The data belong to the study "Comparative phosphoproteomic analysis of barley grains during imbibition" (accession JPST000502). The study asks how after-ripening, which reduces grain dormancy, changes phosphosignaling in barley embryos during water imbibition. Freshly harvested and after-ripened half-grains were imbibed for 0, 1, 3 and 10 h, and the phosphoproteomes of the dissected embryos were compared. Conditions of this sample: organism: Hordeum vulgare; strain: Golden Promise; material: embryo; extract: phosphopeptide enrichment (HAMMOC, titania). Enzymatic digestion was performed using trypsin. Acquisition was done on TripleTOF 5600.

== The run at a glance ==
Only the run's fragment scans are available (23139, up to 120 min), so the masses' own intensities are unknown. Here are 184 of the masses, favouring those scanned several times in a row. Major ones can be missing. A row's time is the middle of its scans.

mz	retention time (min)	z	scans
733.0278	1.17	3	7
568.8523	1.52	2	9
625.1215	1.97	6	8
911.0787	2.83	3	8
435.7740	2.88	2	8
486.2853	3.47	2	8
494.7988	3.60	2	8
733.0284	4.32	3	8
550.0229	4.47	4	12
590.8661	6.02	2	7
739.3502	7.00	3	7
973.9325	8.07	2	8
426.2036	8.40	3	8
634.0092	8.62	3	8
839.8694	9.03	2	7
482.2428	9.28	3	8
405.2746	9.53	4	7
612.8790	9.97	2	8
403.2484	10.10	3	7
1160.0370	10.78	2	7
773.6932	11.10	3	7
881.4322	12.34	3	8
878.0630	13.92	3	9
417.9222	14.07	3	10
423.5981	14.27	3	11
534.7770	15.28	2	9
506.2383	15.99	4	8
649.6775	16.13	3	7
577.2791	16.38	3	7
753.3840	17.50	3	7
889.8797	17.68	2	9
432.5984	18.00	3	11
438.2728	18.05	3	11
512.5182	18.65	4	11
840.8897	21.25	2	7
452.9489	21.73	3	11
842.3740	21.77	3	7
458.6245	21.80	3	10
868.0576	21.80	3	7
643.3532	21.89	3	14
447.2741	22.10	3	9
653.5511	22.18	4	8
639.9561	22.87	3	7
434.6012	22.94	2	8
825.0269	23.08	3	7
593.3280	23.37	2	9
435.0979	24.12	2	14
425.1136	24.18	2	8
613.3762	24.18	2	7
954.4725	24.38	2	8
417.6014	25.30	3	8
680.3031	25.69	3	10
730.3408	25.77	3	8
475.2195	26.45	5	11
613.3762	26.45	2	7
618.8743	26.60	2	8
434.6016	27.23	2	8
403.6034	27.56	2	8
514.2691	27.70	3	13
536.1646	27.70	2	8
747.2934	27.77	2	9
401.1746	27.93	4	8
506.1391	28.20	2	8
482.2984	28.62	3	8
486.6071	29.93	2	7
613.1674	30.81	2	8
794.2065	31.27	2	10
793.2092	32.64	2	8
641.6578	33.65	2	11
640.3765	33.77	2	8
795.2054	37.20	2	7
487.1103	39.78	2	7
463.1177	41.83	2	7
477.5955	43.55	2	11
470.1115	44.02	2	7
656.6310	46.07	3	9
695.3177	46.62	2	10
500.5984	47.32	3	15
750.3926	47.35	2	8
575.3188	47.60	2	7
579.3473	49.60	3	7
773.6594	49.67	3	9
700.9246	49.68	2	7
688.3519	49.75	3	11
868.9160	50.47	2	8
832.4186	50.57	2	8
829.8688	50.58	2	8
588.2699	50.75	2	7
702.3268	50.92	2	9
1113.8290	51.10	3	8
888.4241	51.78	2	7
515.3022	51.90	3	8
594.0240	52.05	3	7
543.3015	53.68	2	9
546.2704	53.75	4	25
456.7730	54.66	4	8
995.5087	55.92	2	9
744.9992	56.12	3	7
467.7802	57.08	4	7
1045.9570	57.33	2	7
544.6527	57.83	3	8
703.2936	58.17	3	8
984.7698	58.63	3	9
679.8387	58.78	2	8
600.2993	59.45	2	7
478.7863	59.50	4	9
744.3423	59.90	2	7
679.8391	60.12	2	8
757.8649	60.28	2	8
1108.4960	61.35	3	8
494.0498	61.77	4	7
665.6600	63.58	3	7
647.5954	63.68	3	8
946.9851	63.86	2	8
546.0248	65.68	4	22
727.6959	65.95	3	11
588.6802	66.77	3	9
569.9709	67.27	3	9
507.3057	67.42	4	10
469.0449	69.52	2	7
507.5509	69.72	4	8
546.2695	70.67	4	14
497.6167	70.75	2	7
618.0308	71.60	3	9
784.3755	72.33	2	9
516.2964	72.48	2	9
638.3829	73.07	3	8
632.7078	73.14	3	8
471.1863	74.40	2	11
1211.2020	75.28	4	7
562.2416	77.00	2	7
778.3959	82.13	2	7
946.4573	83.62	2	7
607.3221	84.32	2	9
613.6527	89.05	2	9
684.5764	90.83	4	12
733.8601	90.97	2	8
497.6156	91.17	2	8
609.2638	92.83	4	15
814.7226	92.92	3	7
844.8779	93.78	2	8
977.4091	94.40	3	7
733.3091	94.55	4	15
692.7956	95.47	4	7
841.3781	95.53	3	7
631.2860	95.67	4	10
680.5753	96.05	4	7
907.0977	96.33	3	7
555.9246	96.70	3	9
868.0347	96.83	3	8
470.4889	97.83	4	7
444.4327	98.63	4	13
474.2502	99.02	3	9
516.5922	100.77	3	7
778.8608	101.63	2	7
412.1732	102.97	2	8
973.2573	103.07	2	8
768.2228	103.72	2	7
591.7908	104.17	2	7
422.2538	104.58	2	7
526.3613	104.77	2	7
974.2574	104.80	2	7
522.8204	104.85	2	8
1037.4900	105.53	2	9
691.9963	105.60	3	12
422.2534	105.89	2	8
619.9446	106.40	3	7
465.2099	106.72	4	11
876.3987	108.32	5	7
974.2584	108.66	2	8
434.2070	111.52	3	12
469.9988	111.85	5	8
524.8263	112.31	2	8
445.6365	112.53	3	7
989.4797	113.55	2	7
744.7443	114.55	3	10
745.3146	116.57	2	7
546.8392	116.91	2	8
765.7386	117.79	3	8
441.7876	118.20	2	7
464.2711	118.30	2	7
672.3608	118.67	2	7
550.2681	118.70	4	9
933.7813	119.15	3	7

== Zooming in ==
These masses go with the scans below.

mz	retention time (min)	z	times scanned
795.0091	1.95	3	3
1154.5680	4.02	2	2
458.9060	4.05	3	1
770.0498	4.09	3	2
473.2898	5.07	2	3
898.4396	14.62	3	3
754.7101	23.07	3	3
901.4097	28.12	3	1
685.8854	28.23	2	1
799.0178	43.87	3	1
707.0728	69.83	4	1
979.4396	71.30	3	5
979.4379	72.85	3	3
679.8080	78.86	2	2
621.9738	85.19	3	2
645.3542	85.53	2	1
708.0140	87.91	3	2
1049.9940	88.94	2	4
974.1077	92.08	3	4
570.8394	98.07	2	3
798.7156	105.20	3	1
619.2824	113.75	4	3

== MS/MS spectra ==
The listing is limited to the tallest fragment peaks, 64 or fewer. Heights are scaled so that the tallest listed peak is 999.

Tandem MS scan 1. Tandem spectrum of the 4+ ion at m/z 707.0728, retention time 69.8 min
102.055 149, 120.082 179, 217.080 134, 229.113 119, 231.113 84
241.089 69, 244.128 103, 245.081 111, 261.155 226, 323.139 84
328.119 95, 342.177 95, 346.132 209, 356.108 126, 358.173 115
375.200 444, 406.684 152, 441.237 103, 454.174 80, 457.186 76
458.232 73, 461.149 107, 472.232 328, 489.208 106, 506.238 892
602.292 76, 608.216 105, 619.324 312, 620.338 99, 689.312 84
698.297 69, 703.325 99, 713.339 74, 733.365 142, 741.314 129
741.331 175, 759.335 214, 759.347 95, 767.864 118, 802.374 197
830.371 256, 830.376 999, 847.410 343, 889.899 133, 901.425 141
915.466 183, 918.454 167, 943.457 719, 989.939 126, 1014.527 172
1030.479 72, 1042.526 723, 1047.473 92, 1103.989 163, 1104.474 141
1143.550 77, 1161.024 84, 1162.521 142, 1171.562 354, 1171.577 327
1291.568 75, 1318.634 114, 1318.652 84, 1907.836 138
Candidates:
- RHFC(+57.02)GTALVEFSEEDEANNIMNNK - 0.99
Explained peaks:
mz,ion
102.055,imm E
120.082,imm F
244.128,y2-NH3
261.155,y2
342.177,int(NNI)
358.173,y3-NH3
375.200,y3
406.684,b7-H2O++
441.237,b3
461.149,int(SEED)
472.232,b8++
489.208,y4-NH3
506.238,y4
602.292,y5-NH3
619.324,y5
698.297,b18+++
703.325,b12++
733.365,y6
741.331,b6-H2O
759.335,b6
759.347,b13-NH3++
767.864,b13++
802.374,a7
830.371,b7
830.376,y7-NH3
847.410,y7
889.899,b15++
901.425,y8-NH3
915.466,a8
918.454,y8
943.457,b8
989.939,b17++
1014.527,a9
1030.479,y9-NH3
1042.526,b9
1047.473,y9
1103.989,b19++
1104.474,y20-NH3++
1162.521,y10
1171.562,b10
1291.568,y11
1318.634,b11
1907.836,b16

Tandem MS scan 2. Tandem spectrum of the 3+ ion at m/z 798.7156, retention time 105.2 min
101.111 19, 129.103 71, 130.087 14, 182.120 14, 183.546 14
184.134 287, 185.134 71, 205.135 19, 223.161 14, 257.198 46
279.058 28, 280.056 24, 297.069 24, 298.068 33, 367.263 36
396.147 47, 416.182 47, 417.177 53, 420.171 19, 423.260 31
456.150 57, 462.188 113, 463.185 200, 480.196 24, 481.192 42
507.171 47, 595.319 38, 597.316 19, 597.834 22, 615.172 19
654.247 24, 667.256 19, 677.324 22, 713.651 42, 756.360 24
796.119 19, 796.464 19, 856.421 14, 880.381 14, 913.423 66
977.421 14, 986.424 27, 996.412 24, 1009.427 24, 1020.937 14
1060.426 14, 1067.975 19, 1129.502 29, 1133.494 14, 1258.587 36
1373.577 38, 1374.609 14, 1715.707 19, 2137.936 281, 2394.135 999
Candidates:
- KKPSGGSHGGKDESEGGGFGDYLK - 0.90
Explained peaks:
mz,ion
129.103,b2++
130.087,y1-NH3
257.198,b2
423.260,y3
595.319,y5
856.421,y8
913.423,y9
977.421,y20++
986.424,b21++
1020.937,y21++
1067.975,b22++
1129.502,y11
1373.577,y13
2137.936,y22
2394.135,prec

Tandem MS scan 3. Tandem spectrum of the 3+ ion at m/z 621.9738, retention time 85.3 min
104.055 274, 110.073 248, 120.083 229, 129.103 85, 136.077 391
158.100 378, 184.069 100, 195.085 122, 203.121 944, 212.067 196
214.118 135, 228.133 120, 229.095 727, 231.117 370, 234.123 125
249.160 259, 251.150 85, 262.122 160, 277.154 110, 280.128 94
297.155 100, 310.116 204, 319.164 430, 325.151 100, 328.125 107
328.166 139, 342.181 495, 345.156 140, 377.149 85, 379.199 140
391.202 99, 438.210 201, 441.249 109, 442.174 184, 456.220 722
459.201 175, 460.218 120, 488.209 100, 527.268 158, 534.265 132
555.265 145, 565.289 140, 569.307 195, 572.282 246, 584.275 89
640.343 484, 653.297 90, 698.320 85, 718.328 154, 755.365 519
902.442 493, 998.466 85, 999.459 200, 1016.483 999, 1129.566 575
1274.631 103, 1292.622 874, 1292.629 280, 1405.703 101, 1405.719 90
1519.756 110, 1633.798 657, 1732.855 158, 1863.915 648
Candidates:
- MVNNIYLNFDALHGDK - 0.99
Explained peaks:
mz,ion
104.055,imm M
110.073,imm H
120.083,imm F
129.103,y1-H2O
136.077,imm Y
203.121,a2
214.118,int(VN)
228.133,int(NI)
229.095,int(NN)
231.117,b2
249.160,int(IY-CO)
251.150,int(LH)
277.154,int(IY)
310.116,int(HGD)
319.164,y3
342.181,int(NNI)
345.156,b3
377.149,int(NFD)
438.210,y4-H2O
441.249,int(VNNI)
442.174,b4-NH3
456.220,y4
459.201,b4
555.265,b5-NH3
565.289,y10++
569.307,y5
572.282,b5
640.343,y6
718.328,b6-NH3
755.365,y7
902.442,y8
998.466,y9-H2O
999.459,y9-NH3
1016.483,y9
1129.566,y10
1274.631,y11-H2O
1292.629,y11
1405.719,y12
1519.756,y13
1633.798,y14
1732.855,y15
1863.915,prec

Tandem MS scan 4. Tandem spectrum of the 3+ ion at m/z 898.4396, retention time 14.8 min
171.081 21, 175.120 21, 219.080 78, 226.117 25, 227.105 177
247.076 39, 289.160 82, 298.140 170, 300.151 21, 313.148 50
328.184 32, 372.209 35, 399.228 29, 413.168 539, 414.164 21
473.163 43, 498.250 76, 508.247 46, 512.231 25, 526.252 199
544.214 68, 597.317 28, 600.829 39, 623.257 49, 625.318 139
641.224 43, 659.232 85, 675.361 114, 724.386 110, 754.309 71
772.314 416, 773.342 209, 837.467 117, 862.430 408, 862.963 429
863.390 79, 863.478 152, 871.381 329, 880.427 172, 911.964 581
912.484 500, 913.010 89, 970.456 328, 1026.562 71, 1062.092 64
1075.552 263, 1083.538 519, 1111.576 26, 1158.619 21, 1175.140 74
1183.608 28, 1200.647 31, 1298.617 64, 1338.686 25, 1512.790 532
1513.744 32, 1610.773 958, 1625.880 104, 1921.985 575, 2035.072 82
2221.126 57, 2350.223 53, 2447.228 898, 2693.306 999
Candidates:
- DMPEADIVVLPAGSPVTLDFRT(+79.97)NR - 0.95
Explained peaks:
mz,ion
175.120,y1
219.080,a2
226.117,int(PAG)
247.076,b2
289.160,y2
298.140,int(PEA)
313.148,int(PAGS)
328.184,int(DIV)
413.168,int(PEAD)
473.163,b4
526.252,int(PEADI)
544.214,b5
600.829,y10-H3PO4++
625.318,int(PEADIV)
641.224,b6-H2O
659.232,b6
675.361,y5-H3PO4
754.309,b7-H2O
772.314,b7
773.342,y5
862.430,y15++
862.963,y16-H3PO4++
871.381,b8
911.964,y16++
970.456,b9
1026.562,y19-H3PO4++
1062.092,y20-H3PO4++
1075.552,y19++
1083.538,b10
1175.140,y22-H3PO4++
1200.647,y10-H3PO4
1298.617,y10
1512.790,y14-H3PO4
1513.744,y13
1610.773,y14
1625.880,y15-H3PO4
1921.985,y17
2035.072,y18
2221.126,y20
2350.223,y21
2447.228,y22
2693.306,prec

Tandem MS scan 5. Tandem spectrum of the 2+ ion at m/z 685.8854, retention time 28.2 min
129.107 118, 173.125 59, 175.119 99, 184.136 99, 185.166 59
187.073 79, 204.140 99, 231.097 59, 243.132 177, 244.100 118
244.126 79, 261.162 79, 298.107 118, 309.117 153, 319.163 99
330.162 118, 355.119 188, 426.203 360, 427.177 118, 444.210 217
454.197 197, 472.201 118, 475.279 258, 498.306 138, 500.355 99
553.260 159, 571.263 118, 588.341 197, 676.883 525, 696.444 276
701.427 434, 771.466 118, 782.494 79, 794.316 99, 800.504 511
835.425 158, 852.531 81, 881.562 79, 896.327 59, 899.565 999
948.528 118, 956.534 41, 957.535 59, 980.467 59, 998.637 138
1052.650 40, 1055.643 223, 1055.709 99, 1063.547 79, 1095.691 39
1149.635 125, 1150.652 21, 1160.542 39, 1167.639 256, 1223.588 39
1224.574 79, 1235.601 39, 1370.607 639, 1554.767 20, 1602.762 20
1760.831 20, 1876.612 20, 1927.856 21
Candidates:
- EGEGVVVLLRN(+0.98)GK - 0.90
Explained peaks:
mz,ion
187.073,b2
298.107,b3-H2O
319.163,y3
355.119,b4-H2O
444.210,a5
454.197,b5-H2O
472.201,b5
498.306,int(LLRN(+0.98))
553.260,b6-H2O
571.263,b6
588.341,y5
676.883,prec-H2O++
701.427,y6
800.504,y7
899.565,y8
998.637,y9
1055.643,y10
1149.635,b11-H2O
1167.639,b11

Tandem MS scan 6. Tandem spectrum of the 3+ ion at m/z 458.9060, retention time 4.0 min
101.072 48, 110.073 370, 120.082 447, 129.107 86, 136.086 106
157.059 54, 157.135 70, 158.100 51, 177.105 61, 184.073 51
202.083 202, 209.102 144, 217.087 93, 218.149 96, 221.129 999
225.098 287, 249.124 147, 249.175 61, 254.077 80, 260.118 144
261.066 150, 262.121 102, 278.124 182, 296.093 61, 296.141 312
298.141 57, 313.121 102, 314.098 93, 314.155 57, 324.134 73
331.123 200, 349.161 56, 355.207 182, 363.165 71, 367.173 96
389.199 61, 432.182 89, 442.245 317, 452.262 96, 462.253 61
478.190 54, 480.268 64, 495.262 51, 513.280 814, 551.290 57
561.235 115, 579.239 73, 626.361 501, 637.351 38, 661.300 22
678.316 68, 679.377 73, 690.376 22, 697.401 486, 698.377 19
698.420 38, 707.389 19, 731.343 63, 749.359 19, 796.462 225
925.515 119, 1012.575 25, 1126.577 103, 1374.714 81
Candidates:
- TFNSEVALASHAK - 0.99
Explained peaks:
mz,ion
110.073,imm H
120.082,imm F
184.073,int(NS-H2O)
202.083,int(NS)
209.102,int(HA)
218.149,y2
221.129,a2
225.098,int(SH)
249.124,b2
262.121,int(FN)
331.123,int(NSE)
355.207,y3
363.165,b3
367.173,int(ASHA)
432.182,b4-H2O
442.245,y4
495.262,y5-H2O
513.280,y5
561.235,b5-H2O
579.239,b5
626.361,y6
678.316,b6
679.377,y7-H2O
697.401,y7
731.343,b7-H2O
749.359,b7
796.462,y8
925.515,y9
1126.577,y11

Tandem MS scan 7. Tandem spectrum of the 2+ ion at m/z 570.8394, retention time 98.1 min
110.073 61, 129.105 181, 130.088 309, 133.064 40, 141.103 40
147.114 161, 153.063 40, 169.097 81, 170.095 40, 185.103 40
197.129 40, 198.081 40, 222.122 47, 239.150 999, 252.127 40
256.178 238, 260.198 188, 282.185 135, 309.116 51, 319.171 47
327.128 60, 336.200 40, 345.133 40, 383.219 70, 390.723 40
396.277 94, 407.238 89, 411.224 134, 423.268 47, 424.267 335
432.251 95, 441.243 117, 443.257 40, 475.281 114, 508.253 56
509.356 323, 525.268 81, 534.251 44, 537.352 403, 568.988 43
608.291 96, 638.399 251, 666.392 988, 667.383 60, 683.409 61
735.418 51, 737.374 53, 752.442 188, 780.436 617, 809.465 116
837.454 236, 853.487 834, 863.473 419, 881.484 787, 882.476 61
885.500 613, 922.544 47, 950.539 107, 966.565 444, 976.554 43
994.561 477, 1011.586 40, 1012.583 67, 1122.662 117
Candidates:
- VRPALENTLK - 0.99
Explained peaks:
mz,ion
130.088,y1-NH3
141.103,int(PA-CO)
147.114,y1
169.097,int(PA)
239.150,b2-NH3
256.178,b2
260.198,y2
336.200,b3-NH3
390.723,b7++
407.238,b4-NH3
411.224,int(PALE)
424.267,b4
441.243,b8++
443.257,y8++
475.281,y4
509.356,a5
525.268,int(PALEN)
537.352,b5
638.399,a6
666.392,b6
752.442,a7
780.436,b7
853.487,a8
863.473,b8-H2O
881.484,b8
885.500,y8
976.554,b9-H2O
994.561,b9

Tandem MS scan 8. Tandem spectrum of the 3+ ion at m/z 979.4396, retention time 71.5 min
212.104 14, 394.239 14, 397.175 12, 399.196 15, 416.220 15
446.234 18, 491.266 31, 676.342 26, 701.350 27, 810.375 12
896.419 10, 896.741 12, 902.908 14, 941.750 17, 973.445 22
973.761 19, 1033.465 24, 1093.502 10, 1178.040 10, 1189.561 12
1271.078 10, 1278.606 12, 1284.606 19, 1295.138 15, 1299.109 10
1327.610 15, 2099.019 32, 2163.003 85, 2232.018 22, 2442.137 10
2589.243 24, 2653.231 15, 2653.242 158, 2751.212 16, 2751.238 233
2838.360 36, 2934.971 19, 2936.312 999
Candidates:
- NAPGGPLS(+79.97)PGGFSVNRPGTGGMM(+15.99)PGMPGSR - 0.30
- NAPGGPLS(+79.97)PGGFSVNRPGTGGM(+15.99)MPGMPGSR - 0.30
- NAPGGPLS(+79.97)PGGFSVNRPGTGGMMPGM(+15.99)PGSR - 0.15
- NAPGGPLS(+79.97)PGGFSVNRP(+15.99)GTGGMMPGMPGSR - 0.05
The fragments leave the site open.
Explained peaks (first sequence):
mz,ion
212.104,int(PGG)
397.175,b5
399.196,y4-NH3
416.220,y4
676.342,b8-H3PO4
701.350,y7
902.908,y18++
973.445,prec-H2O+++
973.761,prec-NH3+++
1033.465,y21++
1278.606,y27-H3PO4++
1327.610,y27++
2163.003,y22
2232.018,y23-H3PO4
2442.137,y25-H3PO4
2653.242,y28-H3PO4
2751.212,y28

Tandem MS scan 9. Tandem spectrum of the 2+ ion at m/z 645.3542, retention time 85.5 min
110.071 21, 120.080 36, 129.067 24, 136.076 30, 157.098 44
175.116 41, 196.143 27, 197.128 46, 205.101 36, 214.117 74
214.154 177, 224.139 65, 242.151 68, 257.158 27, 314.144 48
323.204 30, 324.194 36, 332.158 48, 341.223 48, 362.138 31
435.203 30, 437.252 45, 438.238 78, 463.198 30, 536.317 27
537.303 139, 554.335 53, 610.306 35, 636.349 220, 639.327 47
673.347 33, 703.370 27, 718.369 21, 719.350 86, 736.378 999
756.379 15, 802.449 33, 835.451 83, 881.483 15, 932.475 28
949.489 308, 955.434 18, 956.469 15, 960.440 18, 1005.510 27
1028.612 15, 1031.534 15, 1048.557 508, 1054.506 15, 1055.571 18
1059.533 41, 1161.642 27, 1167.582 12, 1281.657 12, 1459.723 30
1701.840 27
Candidates:
- QIVNVPSFMVR - 0.99
Explained peaks:
mz,ion
120.080,imm F
175.116,y1
197.128,int(VP)
214.117,int(VN)
214.154,a2
224.139,b2-H2O
242.151,b2
257.158,y2-NH3
323.204,b3-H2O
324.194,b3-NH3
332.158,int(PSF)
341.223,b3
437.252,b4-H2O
438.238,b4-NH3
463.198,int(PSFM)
536.317,b5-H2O
537.303,b5-NH3
554.335,b5
636.349,prec-H2O++
639.327,y5
718.369,y6-H2O
719.350,y6-NH3
736.378,y6
835.451,y7
932.475,y8-NH3
949.489,y8
1031.534,y9-NH3
1048.557,y9
1161.642,y10

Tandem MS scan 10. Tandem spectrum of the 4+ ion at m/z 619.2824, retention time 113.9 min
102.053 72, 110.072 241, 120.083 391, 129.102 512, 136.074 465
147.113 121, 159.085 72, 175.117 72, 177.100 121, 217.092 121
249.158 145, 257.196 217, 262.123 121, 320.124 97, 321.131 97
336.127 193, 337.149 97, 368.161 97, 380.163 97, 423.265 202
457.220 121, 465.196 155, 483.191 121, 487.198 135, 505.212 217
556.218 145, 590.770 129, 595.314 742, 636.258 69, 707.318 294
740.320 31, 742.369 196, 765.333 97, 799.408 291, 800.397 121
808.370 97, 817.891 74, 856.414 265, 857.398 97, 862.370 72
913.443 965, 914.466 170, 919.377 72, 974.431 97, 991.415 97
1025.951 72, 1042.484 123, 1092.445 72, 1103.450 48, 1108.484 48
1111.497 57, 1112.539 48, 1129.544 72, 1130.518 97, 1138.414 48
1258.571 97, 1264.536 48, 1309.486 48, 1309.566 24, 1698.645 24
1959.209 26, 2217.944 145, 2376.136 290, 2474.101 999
Candidates:
- KKPS(+79.97)GGSHGGKDESEGGGFGDYLK - 0.45
- KKPSGGS(+79.97)HGGKDESEGGGFGDYLK - 0.40
The fragments leave the site open.
Explained peaks (first sequence):
mz,ion
110.072,imm H
120.083,imm F
129.102,b2++
136.074,imm Y
147.113,y1
257.196,b2
320.124,int(FGD)
423.265,y3
457.220,y9++
483.191,int(FGDY)
595.314,y5
742.369,y6
799.408,y7
808.370,y16++
817.891,b18-H3PO4++
856.414,y8
913.443,y9
1042.484,y10
1111.497,y11-H2O
1258.571,y12
2217.944,y22
2474.101,prec

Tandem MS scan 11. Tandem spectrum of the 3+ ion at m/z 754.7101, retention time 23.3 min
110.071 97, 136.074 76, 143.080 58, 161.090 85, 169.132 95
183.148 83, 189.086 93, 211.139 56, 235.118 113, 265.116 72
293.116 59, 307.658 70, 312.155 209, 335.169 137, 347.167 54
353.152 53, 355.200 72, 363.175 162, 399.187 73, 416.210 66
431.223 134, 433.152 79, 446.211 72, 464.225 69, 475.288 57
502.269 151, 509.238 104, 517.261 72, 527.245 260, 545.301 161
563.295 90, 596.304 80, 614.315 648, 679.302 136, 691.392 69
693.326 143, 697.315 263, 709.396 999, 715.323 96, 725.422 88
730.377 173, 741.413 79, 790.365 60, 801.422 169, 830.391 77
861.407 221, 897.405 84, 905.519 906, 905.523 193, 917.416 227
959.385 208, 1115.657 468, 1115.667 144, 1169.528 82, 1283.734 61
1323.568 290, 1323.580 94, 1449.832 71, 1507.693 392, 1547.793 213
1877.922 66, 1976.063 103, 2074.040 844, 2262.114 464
Candidates:
- STPVDSQPS(+79.97)PAPLPVPHQTVK - 0.90
Explained peaks:
mz,ion
110.071,imm H
161.090,a2
189.086,b2
235.118,int(PH)
312.155,int(PVD)
355.200,y6++
363.175,int(PHQ)
399.187,int(PVDS)
464.225,int(PHQT)
475.288,y4
527.245,int(PVDSQ)
563.295,int(PHQTV)
691.392,y6-H2O
697.315,b7-H2O
709.396,y6
715.323,b7
725.422,y14-H3PO4++
905.519,y8
1115.657,y10
1283.734,y12
1449.832,y14-H3PO4
1547.793,y14
1877.922,y17
1976.063,y19-H3PO4
2074.040,y19
2262.114,prec

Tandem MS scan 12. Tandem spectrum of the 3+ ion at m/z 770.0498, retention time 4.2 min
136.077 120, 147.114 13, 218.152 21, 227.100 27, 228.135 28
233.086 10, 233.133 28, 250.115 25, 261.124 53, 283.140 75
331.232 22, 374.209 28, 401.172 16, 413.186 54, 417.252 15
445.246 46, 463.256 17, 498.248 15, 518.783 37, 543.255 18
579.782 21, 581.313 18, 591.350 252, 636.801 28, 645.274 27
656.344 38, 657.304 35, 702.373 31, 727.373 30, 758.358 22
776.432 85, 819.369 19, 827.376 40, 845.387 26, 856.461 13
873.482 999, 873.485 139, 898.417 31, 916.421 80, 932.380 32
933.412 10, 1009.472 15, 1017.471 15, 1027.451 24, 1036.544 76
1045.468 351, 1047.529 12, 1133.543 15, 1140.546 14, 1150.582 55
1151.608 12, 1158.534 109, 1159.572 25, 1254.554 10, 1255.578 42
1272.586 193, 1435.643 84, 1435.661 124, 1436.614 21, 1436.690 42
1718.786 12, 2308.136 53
Candidates:
- LPEWMTSAELNYPGQPYLAK - 0.95
Explained peaks:
mz,ion
136.077,imm Y
147.114,y1
218.152,y2
228.135,int(LN)
261.124,int(YP)
283.140,int(PGQ)
331.232,y3
374.209,int(PYL)
445.246,int(PYLA)
518.783,y9++
543.255,int(PGQPY)
591.350,y5
645.274,int(PEWMT)
656.344,int(PGQPYL)
657.304,b5
702.373,y6-NH3
758.358,b6
776.432,y7
827.376,b7-H2O
845.387,b7
856.461,y8-NH3
873.482,y8
898.417,b8-H2O
916.421,b8
1017.471,a9
1027.451,b9-H2O
1036.544,y9
1045.468,b9
1133.543,y10-NH3
1140.546,b10-H2O
1150.582,y10
1158.534,b10
1255.578,b11-NH3
1272.586,b11
1435.661,b12
2308.136,prec

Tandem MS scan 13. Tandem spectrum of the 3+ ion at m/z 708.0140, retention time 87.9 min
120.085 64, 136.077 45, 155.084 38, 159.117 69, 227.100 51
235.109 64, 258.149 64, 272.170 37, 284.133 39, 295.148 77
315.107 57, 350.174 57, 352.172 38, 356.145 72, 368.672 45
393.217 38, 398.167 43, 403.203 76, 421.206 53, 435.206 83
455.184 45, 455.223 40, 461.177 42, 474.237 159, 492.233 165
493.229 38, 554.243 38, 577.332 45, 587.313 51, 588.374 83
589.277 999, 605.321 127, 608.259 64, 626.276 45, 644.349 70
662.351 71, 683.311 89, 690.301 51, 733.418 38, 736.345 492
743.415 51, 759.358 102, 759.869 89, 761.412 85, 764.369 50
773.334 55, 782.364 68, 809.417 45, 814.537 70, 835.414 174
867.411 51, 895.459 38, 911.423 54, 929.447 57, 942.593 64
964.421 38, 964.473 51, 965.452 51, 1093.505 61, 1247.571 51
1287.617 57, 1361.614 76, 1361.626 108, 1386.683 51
Candidates:
- SVYAALGVGGGPEEVFPGC(+57.02)QK - 0.99
Explained peaks:
mz,ion
136.077,imm Y
227.100,int(PE)
235.109,int(YA)
258.149,y2-NH3
350.174,b3
356.145,int(PEE)
368.672,y6++
403.203,b4-H2O
421.206,b4
435.206,y3
474.237,b5-H2O
492.233,y4
577.332,a6
587.313,b6-H2O
589.277,y5
605.321,b6
644.349,b7-H2O
662.351,b7
736.345,y6
743.415,b8-H2O
759.358,y15++
761.412,b8
835.414,y7
964.473,y8
1093.505,y9
1247.571,y11
1287.617,b14
1361.614,y13
1386.683,b15

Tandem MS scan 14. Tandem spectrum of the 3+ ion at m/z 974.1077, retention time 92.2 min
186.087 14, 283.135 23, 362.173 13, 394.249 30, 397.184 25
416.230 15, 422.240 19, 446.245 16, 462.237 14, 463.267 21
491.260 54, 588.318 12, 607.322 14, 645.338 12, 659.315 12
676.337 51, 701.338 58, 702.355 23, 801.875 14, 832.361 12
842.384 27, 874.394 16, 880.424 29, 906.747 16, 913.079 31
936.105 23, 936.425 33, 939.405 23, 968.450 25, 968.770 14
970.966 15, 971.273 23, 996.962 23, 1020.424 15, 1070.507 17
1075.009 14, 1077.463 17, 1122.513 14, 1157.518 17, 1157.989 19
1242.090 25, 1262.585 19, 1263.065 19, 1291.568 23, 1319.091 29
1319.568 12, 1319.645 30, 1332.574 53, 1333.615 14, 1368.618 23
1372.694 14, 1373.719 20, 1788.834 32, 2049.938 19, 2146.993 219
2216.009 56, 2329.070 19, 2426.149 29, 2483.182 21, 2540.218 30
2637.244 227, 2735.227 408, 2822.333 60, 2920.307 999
Candidates:
- NAPGGPLS(+79.97)PGGFSVNRPGTGGMMPGMPGSR - 0.99
Explained peaks:
mz,ion
186.087,b2
283.135,b3
397.184,b5
416.230,y4
422.240,int(PGGPL)
607.322,b7
676.337,b8-H3PO4
701.338,y7
801.875,y16++
842.384,y17-H2O++
968.450,y19++
996.962,y20++
1020.424,y10
1077.463,y11
1157.518,y23++
1242.090,y26-H3PO4++
1262.585,y25++
1319.568,y27++
1332.574,y14
1788.834,y18
2049.938,y21
2146.993,y22
2216.009,y23-H3PO4
2329.070,y24-H3PO4
2426.149,y25-H3PO4
2483.182,y26-H3PO4
2540.218,y27-H3PO4
2637.244,y28-H3PO4
2735.227,y28
2920.307,prec

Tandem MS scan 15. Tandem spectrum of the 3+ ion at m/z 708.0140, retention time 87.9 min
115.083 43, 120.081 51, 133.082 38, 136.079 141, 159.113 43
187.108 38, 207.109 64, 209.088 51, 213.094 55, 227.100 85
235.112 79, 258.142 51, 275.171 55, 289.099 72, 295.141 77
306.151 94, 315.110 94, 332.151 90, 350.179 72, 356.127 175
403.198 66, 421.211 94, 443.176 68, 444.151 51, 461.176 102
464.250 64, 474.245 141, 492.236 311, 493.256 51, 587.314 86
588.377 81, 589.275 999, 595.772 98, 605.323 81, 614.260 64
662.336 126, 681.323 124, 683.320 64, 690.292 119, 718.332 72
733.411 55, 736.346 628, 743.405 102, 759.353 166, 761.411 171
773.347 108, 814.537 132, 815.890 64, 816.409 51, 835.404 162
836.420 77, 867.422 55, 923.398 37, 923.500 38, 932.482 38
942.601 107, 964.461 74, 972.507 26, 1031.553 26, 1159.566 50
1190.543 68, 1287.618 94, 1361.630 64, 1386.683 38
The same precursor as scan 13 and at about the same time. The peaks in common include that scan's b14, b15, y5, y6, y7, y8, y13 and y15++.
Candidates:
- SVYAALGVGGGPEEVFPGC(+57.02)QK - 0.99
Explained peaks:
mz,ion
120.081,imm F
159.113,a2
187.108,b2
227.100,int(PE)
258.142,y2-NH3
275.171,y2
295.141,y5++
315.110,int(PGC(+57.02))
403.198,b4-H2O
421.211,b4
464.250,a5
492.236,b5
587.314,b6-H2O
589.275,y5
595.772,y10++
605.323,b6
681.323,y13++
736.346,y6
743.405,b8-H2O
759.353,y15++
761.411,b8
815.890,y16++
835.404,y7
932.482,b11
964.461,y8
1190.543,y10
1287.618,b14
1361.630,y13
1386.683,b15

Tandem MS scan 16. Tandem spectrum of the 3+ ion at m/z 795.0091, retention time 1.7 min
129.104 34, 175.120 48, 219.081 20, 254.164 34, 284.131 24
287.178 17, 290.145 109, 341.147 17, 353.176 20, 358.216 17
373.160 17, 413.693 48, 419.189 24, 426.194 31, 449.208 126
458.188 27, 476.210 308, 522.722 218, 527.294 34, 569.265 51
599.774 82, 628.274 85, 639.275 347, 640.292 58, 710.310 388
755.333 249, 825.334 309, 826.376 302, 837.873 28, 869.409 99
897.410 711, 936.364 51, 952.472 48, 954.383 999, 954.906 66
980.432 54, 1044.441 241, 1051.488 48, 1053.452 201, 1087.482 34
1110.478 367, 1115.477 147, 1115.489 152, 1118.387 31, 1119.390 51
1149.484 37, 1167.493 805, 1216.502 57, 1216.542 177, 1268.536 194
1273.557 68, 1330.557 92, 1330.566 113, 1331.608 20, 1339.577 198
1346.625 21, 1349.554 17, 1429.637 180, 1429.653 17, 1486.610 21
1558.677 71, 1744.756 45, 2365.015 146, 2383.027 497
Candidates:
- RPGEEADAAMATGGVEDSYGEDR - 0.99
Explained peaks:
mz,ion
175.120,y1
254.164,b2
290.145,y2
413.693,b8++
419.189,y3
449.208,b9++
476.210,y4
569.265,b5
639.275,y5
755.333,b7
826.376,b8
869.409,a9
897.410,b9
1486.610,y14
1744.756,b18
2383.027,prec

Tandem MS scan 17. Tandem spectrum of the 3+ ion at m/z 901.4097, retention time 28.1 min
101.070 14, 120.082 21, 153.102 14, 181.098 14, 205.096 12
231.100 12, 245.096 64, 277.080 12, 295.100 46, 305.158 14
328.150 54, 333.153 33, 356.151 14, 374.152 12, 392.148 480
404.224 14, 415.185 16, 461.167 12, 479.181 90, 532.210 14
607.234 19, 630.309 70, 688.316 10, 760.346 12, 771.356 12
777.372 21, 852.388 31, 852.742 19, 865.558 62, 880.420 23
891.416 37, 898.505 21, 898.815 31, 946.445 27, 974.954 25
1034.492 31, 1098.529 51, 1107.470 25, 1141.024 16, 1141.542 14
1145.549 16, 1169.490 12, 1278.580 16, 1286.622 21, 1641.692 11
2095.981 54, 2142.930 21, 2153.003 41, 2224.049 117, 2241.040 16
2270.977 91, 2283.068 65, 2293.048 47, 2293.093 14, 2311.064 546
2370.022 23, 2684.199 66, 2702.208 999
Candidates:
- FGQVGAGDNADHC(+57.02)SPAQVNFPEEQK - 0.90
Explained peaks:
mz,ion
101.070,imm Q
120.082,imm F
205.096,b2
305.158,a3
333.153,b3
630.309,y5
760.346,y6-NH3
777.372,y6
891.416,y7
1107.470,y20++
1169.490,b12
1286.622,y11
2142.930,y19
2270.977,y21
2370.022,y22

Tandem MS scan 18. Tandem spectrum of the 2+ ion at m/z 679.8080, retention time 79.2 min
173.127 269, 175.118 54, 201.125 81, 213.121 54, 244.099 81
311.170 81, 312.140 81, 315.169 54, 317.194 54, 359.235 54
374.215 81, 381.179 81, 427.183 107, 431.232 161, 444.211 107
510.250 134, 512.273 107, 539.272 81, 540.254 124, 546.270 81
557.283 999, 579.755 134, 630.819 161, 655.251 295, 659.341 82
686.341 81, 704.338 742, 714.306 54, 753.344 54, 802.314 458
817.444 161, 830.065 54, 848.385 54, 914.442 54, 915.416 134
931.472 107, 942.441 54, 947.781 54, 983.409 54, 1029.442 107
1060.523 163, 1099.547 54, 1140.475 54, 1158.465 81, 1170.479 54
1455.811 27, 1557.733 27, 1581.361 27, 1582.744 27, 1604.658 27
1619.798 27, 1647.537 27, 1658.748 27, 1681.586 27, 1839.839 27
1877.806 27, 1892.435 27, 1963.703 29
Candidates:
- SLENLFGS(+79.97)GGAAR - 0.99
Explained peaks:
mz,ion
173.127,a2
175.118,y1
201.125,b2
317.194,y3
374.215,y4
427.183,b4-NH3
431.232,y5
444.211,b4
539.272,b5-H2O
557.283,b5
579.755,y11++
630.819,prec-H3PO4++
655.251,y7
686.341,b6-H2O
704.338,y8-H3PO4
802.314,y8
817.444,y9-H3PO4
915.416,y9
931.472,y10-H3PO4
1029.442,y10
1060.523,y11-H3PO4
1140.475,y11-H2O

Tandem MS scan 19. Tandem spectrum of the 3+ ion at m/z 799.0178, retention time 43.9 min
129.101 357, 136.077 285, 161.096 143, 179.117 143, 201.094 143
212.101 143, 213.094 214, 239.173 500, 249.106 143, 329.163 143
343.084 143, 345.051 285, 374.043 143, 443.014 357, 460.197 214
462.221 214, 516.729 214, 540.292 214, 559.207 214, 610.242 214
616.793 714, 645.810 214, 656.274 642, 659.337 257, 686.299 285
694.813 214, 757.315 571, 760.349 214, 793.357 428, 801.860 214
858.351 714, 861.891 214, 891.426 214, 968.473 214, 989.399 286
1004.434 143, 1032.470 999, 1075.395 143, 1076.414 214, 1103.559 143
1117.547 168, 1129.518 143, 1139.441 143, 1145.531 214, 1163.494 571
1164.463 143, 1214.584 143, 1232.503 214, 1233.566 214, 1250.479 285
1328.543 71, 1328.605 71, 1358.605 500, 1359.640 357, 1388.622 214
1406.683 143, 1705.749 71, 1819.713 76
Candidates:
- M(+15.99)EEERVELLSSSMTTPT(+79.97)SSGK - 0.45
- M(+15.99)EEERVELLSSSMTTPTSS(+79.97)GK - 0.25
- M(+15.99)EEERVELLSSSMTTPTS(+79.97)SGK - 0.25
The fragments leave the site open.
Explained peaks (first sequence):
mz,ion
129.101,y1-H2O
460.197,b7++
516.729,b8++
559.207,y5
616.793,b10++
656.274,y6
659.337,y7-H3PO4
694.813,b12-H2O++
757.315,y7
760.349,b13-H2O++
793.357,prec-NH3+++
858.351,y8
861.891,b15-NH3++
891.426,y9-H3PO4
989.399,y9
1032.470,b8
1076.414,y10
1117.547,a9
1145.531,b9
1214.584,b10-H2O
1232.503,y12-H2O
1250.479,y12
1388.622,b12-H2O

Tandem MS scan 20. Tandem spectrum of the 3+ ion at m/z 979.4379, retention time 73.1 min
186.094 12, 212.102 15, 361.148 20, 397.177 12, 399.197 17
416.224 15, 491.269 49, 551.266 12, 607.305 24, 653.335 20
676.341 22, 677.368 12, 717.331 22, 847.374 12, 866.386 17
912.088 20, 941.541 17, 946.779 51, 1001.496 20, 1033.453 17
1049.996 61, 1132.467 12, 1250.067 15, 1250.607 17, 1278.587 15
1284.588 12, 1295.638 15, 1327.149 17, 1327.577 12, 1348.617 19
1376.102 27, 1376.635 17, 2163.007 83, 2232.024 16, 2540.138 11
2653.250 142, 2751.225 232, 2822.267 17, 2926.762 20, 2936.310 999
Against scan 14, this peptide measures about 15.99 Da heavier. The peaks in common include scan 14's b5 and y4. Moved by the same mass, divided by the ion's charge: scan 14's y7 to 717.331, y22 to 2163.007, y27++ to 1327.577, y28 to 2751.225.
Candidates:
- NAPGGPLS(+79.97)PGGFSVNRPGTGGMMPGM(+15.99)PGSR - 0.55
- NAPGGPLS(+79.97)PGGFSVNRPGTGGMMP(+15.99)GMPGSR - 0.30
The fragments leave the site open.
Explained peaks (first sequence):
mz,ion
212.102,int(PGG)
397.177,b5
399.197,y4-NH3
416.224,y4
653.335,y7-CH4SO
676.341,b8-H3PO4
717.331,y7
946.779,prec-H3PO4+++
1033.453,y21++
1132.467,b12
1250.067,y26-H3PO4++
1278.587,y27-H3PO4++
1327.149,y28-H3PO4++
1327.577,y27++
1376.102,y28++
2163.007,y22
2232.024,y23-H3PO4
2540.138,y25
2653.250,y28-H3PO4
2751.225,y28
2822.267,y29

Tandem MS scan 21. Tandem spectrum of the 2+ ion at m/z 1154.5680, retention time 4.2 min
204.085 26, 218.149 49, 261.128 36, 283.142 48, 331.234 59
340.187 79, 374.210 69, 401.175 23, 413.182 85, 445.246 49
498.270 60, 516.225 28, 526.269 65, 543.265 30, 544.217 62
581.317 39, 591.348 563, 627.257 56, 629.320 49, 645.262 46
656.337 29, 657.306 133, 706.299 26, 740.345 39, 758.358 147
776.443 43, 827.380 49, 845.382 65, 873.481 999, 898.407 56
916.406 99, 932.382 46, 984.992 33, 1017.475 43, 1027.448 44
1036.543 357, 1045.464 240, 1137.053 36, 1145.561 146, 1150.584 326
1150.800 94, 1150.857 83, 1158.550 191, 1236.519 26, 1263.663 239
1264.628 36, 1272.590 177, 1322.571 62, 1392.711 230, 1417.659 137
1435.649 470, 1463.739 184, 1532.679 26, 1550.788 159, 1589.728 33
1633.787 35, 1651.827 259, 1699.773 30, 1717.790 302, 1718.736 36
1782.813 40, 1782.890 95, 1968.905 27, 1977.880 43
Same neutral mass as scan 12, in a different charge state and at about the same time. Shared peaks include that scan's b12, y2, y3, y5, y7, y8, y9 and y10.
Candidates:
- LPEWMTSAELNYPGQPYLAK - 0.80
- PLEWMTSAELNYPGQPYLAK - 0.15
The order of two neighbouring residues is in doubt.
Explained peaks (first sequence):
mz,ion
218.149,y2
331.234,y3
340.187,b3
374.210,int(PYL)
413.182,int(PEW)
445.246,int(PYLA)
498.270,a4
526.269,b4
591.348,y5
656.337,int(PGQPYL)
657.306,b5
740.345,b6-H2O
758.358,b6
776.443,y7
827.380,b7-H2O
845.382,b7
873.481,y8
898.407,b8-H2O
916.406,b8
984.992,y17++
1017.475,a9
1027.448,b9-H2O
1036.543,y9
1045.464,b9
1145.561,prec-H2O++
1150.584,y10
1158.550,b10
1263.663,y11
1272.590,b11
1392.711,y12
1417.659,b12-H2O
1435.649,b12
1463.739,y13
1532.679,b13
1550.788,y14
1589.728,b14
1651.827,y15
1699.773,b15-H2O
1717.790,b15
1782.890,y16
1977.880,b17

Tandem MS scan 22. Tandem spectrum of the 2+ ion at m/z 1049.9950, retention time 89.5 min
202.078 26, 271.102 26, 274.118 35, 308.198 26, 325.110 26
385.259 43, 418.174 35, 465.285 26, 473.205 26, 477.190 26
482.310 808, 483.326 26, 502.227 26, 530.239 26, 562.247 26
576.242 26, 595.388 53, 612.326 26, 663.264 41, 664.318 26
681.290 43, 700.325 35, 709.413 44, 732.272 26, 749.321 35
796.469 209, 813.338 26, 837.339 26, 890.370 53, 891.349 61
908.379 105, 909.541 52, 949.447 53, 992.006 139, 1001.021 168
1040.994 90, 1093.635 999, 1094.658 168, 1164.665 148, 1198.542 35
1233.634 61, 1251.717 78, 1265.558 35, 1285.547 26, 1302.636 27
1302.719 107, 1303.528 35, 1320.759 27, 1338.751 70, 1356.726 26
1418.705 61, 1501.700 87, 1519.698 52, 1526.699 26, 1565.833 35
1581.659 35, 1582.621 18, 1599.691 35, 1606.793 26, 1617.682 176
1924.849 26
Candidates:
- NSSFGSTS(+79.97)SAPSLSNLPPIR - 0.45
- NSSFGS(+79.97)TSSAPSLSNLPPIR - 0.30
- NSSFGST(+79.97)SSAPSLSNLPPIR - 0.10
The fragments leave the site open.
Explained peaks (first sequence):
mz,ion
202.078,b2
271.102,b3-H2O
308.198,int(LPP)
385.259,y3
418.174,b4-H2O
465.285,y4-NH3
482.310,y4
595.388,y5
663.264,b7-H2O
681.290,b7
796.469,y7
837.339,b9-H3PO4
908.379,b10-H3PO4
909.541,y8
949.447,y18++
1001.021,prec-H3PO4++
1040.994,prec-H2O++
1093.635,y10
1164.665,y11
1251.717,y12
1303.528,b13
1418.705,y13
1519.698,b16-H3PO4
1565.833,y16-H3PO4
1599.691,b16-H2O
1606.793,y15
1617.682,b16
1924.849,b19

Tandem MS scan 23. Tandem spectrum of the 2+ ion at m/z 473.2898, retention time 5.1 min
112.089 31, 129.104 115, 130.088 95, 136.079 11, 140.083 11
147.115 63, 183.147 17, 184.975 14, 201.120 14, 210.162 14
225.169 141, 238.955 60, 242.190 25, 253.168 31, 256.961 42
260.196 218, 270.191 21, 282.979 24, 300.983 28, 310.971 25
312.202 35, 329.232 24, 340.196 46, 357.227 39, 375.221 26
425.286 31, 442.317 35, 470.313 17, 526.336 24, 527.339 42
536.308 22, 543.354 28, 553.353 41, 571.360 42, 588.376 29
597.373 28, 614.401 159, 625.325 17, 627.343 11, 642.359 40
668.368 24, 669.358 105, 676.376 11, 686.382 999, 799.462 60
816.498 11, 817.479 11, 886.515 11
Candidates:
- RLSLTDIK - 0.99
Explained peaks:
mz,ion
130.088,y1-NH3
147.115,y1
253.168,b2-NH3
260.196,y2
270.191,b2
329.232,a3
340.196,b3-NH3
357.227,b3
375.221,y3
470.313,b4
553.353,b5-H2O
571.360,b5
668.368,b6-H2O
669.358,b6-NH3
676.376,y6
686.382,b6
799.462,b7

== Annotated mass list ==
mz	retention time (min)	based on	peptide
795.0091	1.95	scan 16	RPGEEADAAMATGGVEDSYGEDR
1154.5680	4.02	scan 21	LPEWMTSAELNYPGQPYLAK (uncertain)
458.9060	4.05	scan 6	TFNSEVALASHAK
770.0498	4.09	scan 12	LPEWMTSAELNYPGQPYLAK
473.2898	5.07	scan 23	RLSLTDIK
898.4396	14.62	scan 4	DMPEADIVVLPAGSPVTLDFRT(+79.97)NR
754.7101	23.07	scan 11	STPVDSQPS(+79.97)PAPLPVPHQTVK
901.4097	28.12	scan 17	FGQVGAGDNADHC(+57.02)SPAQVNFPEEQK
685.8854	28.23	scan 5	EGEGVVVLLRN(+0.98)GK
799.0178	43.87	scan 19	M(+15.99)EEERVELLSSSMTTPT(+79.97)SSGK (site uncertain)
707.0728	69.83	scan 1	RHFC(+57.02)GTALVEFSEEDEANNIMNNK
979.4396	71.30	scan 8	NAPGGPLS(+79.97)PGGFSVNRPGTGGMM(+15.99)PGMPGSR (only a guess)
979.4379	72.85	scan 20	NAPGGPLS(+79.97)PGGFSVNRPGTGGMMPGM(+15.99)PGSR (uncertain)
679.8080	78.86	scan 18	SLENLFGS(+79.97)GGAAR
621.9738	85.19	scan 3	MVNNIYLNFDALHGDK
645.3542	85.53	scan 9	QIVNVPSFMVR
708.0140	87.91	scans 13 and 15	SVYAALGVGGGPEEVFPGC(+57.02)QK
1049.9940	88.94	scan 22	NSSFGSTS(+79.97)SAPSLSNLPPIR (site uncertain)
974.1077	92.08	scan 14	NAPGGPLS(+79.97)PGGFSVNRPGTGGMMPGMPGSR
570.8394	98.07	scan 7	VRPALENTLK
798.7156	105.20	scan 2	KKPSGGSHGGKDESEGGGFGDYLK
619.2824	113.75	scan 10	KKPS(+79.97)GGSHGGKDESEGGGFGDYLK (site uncertain)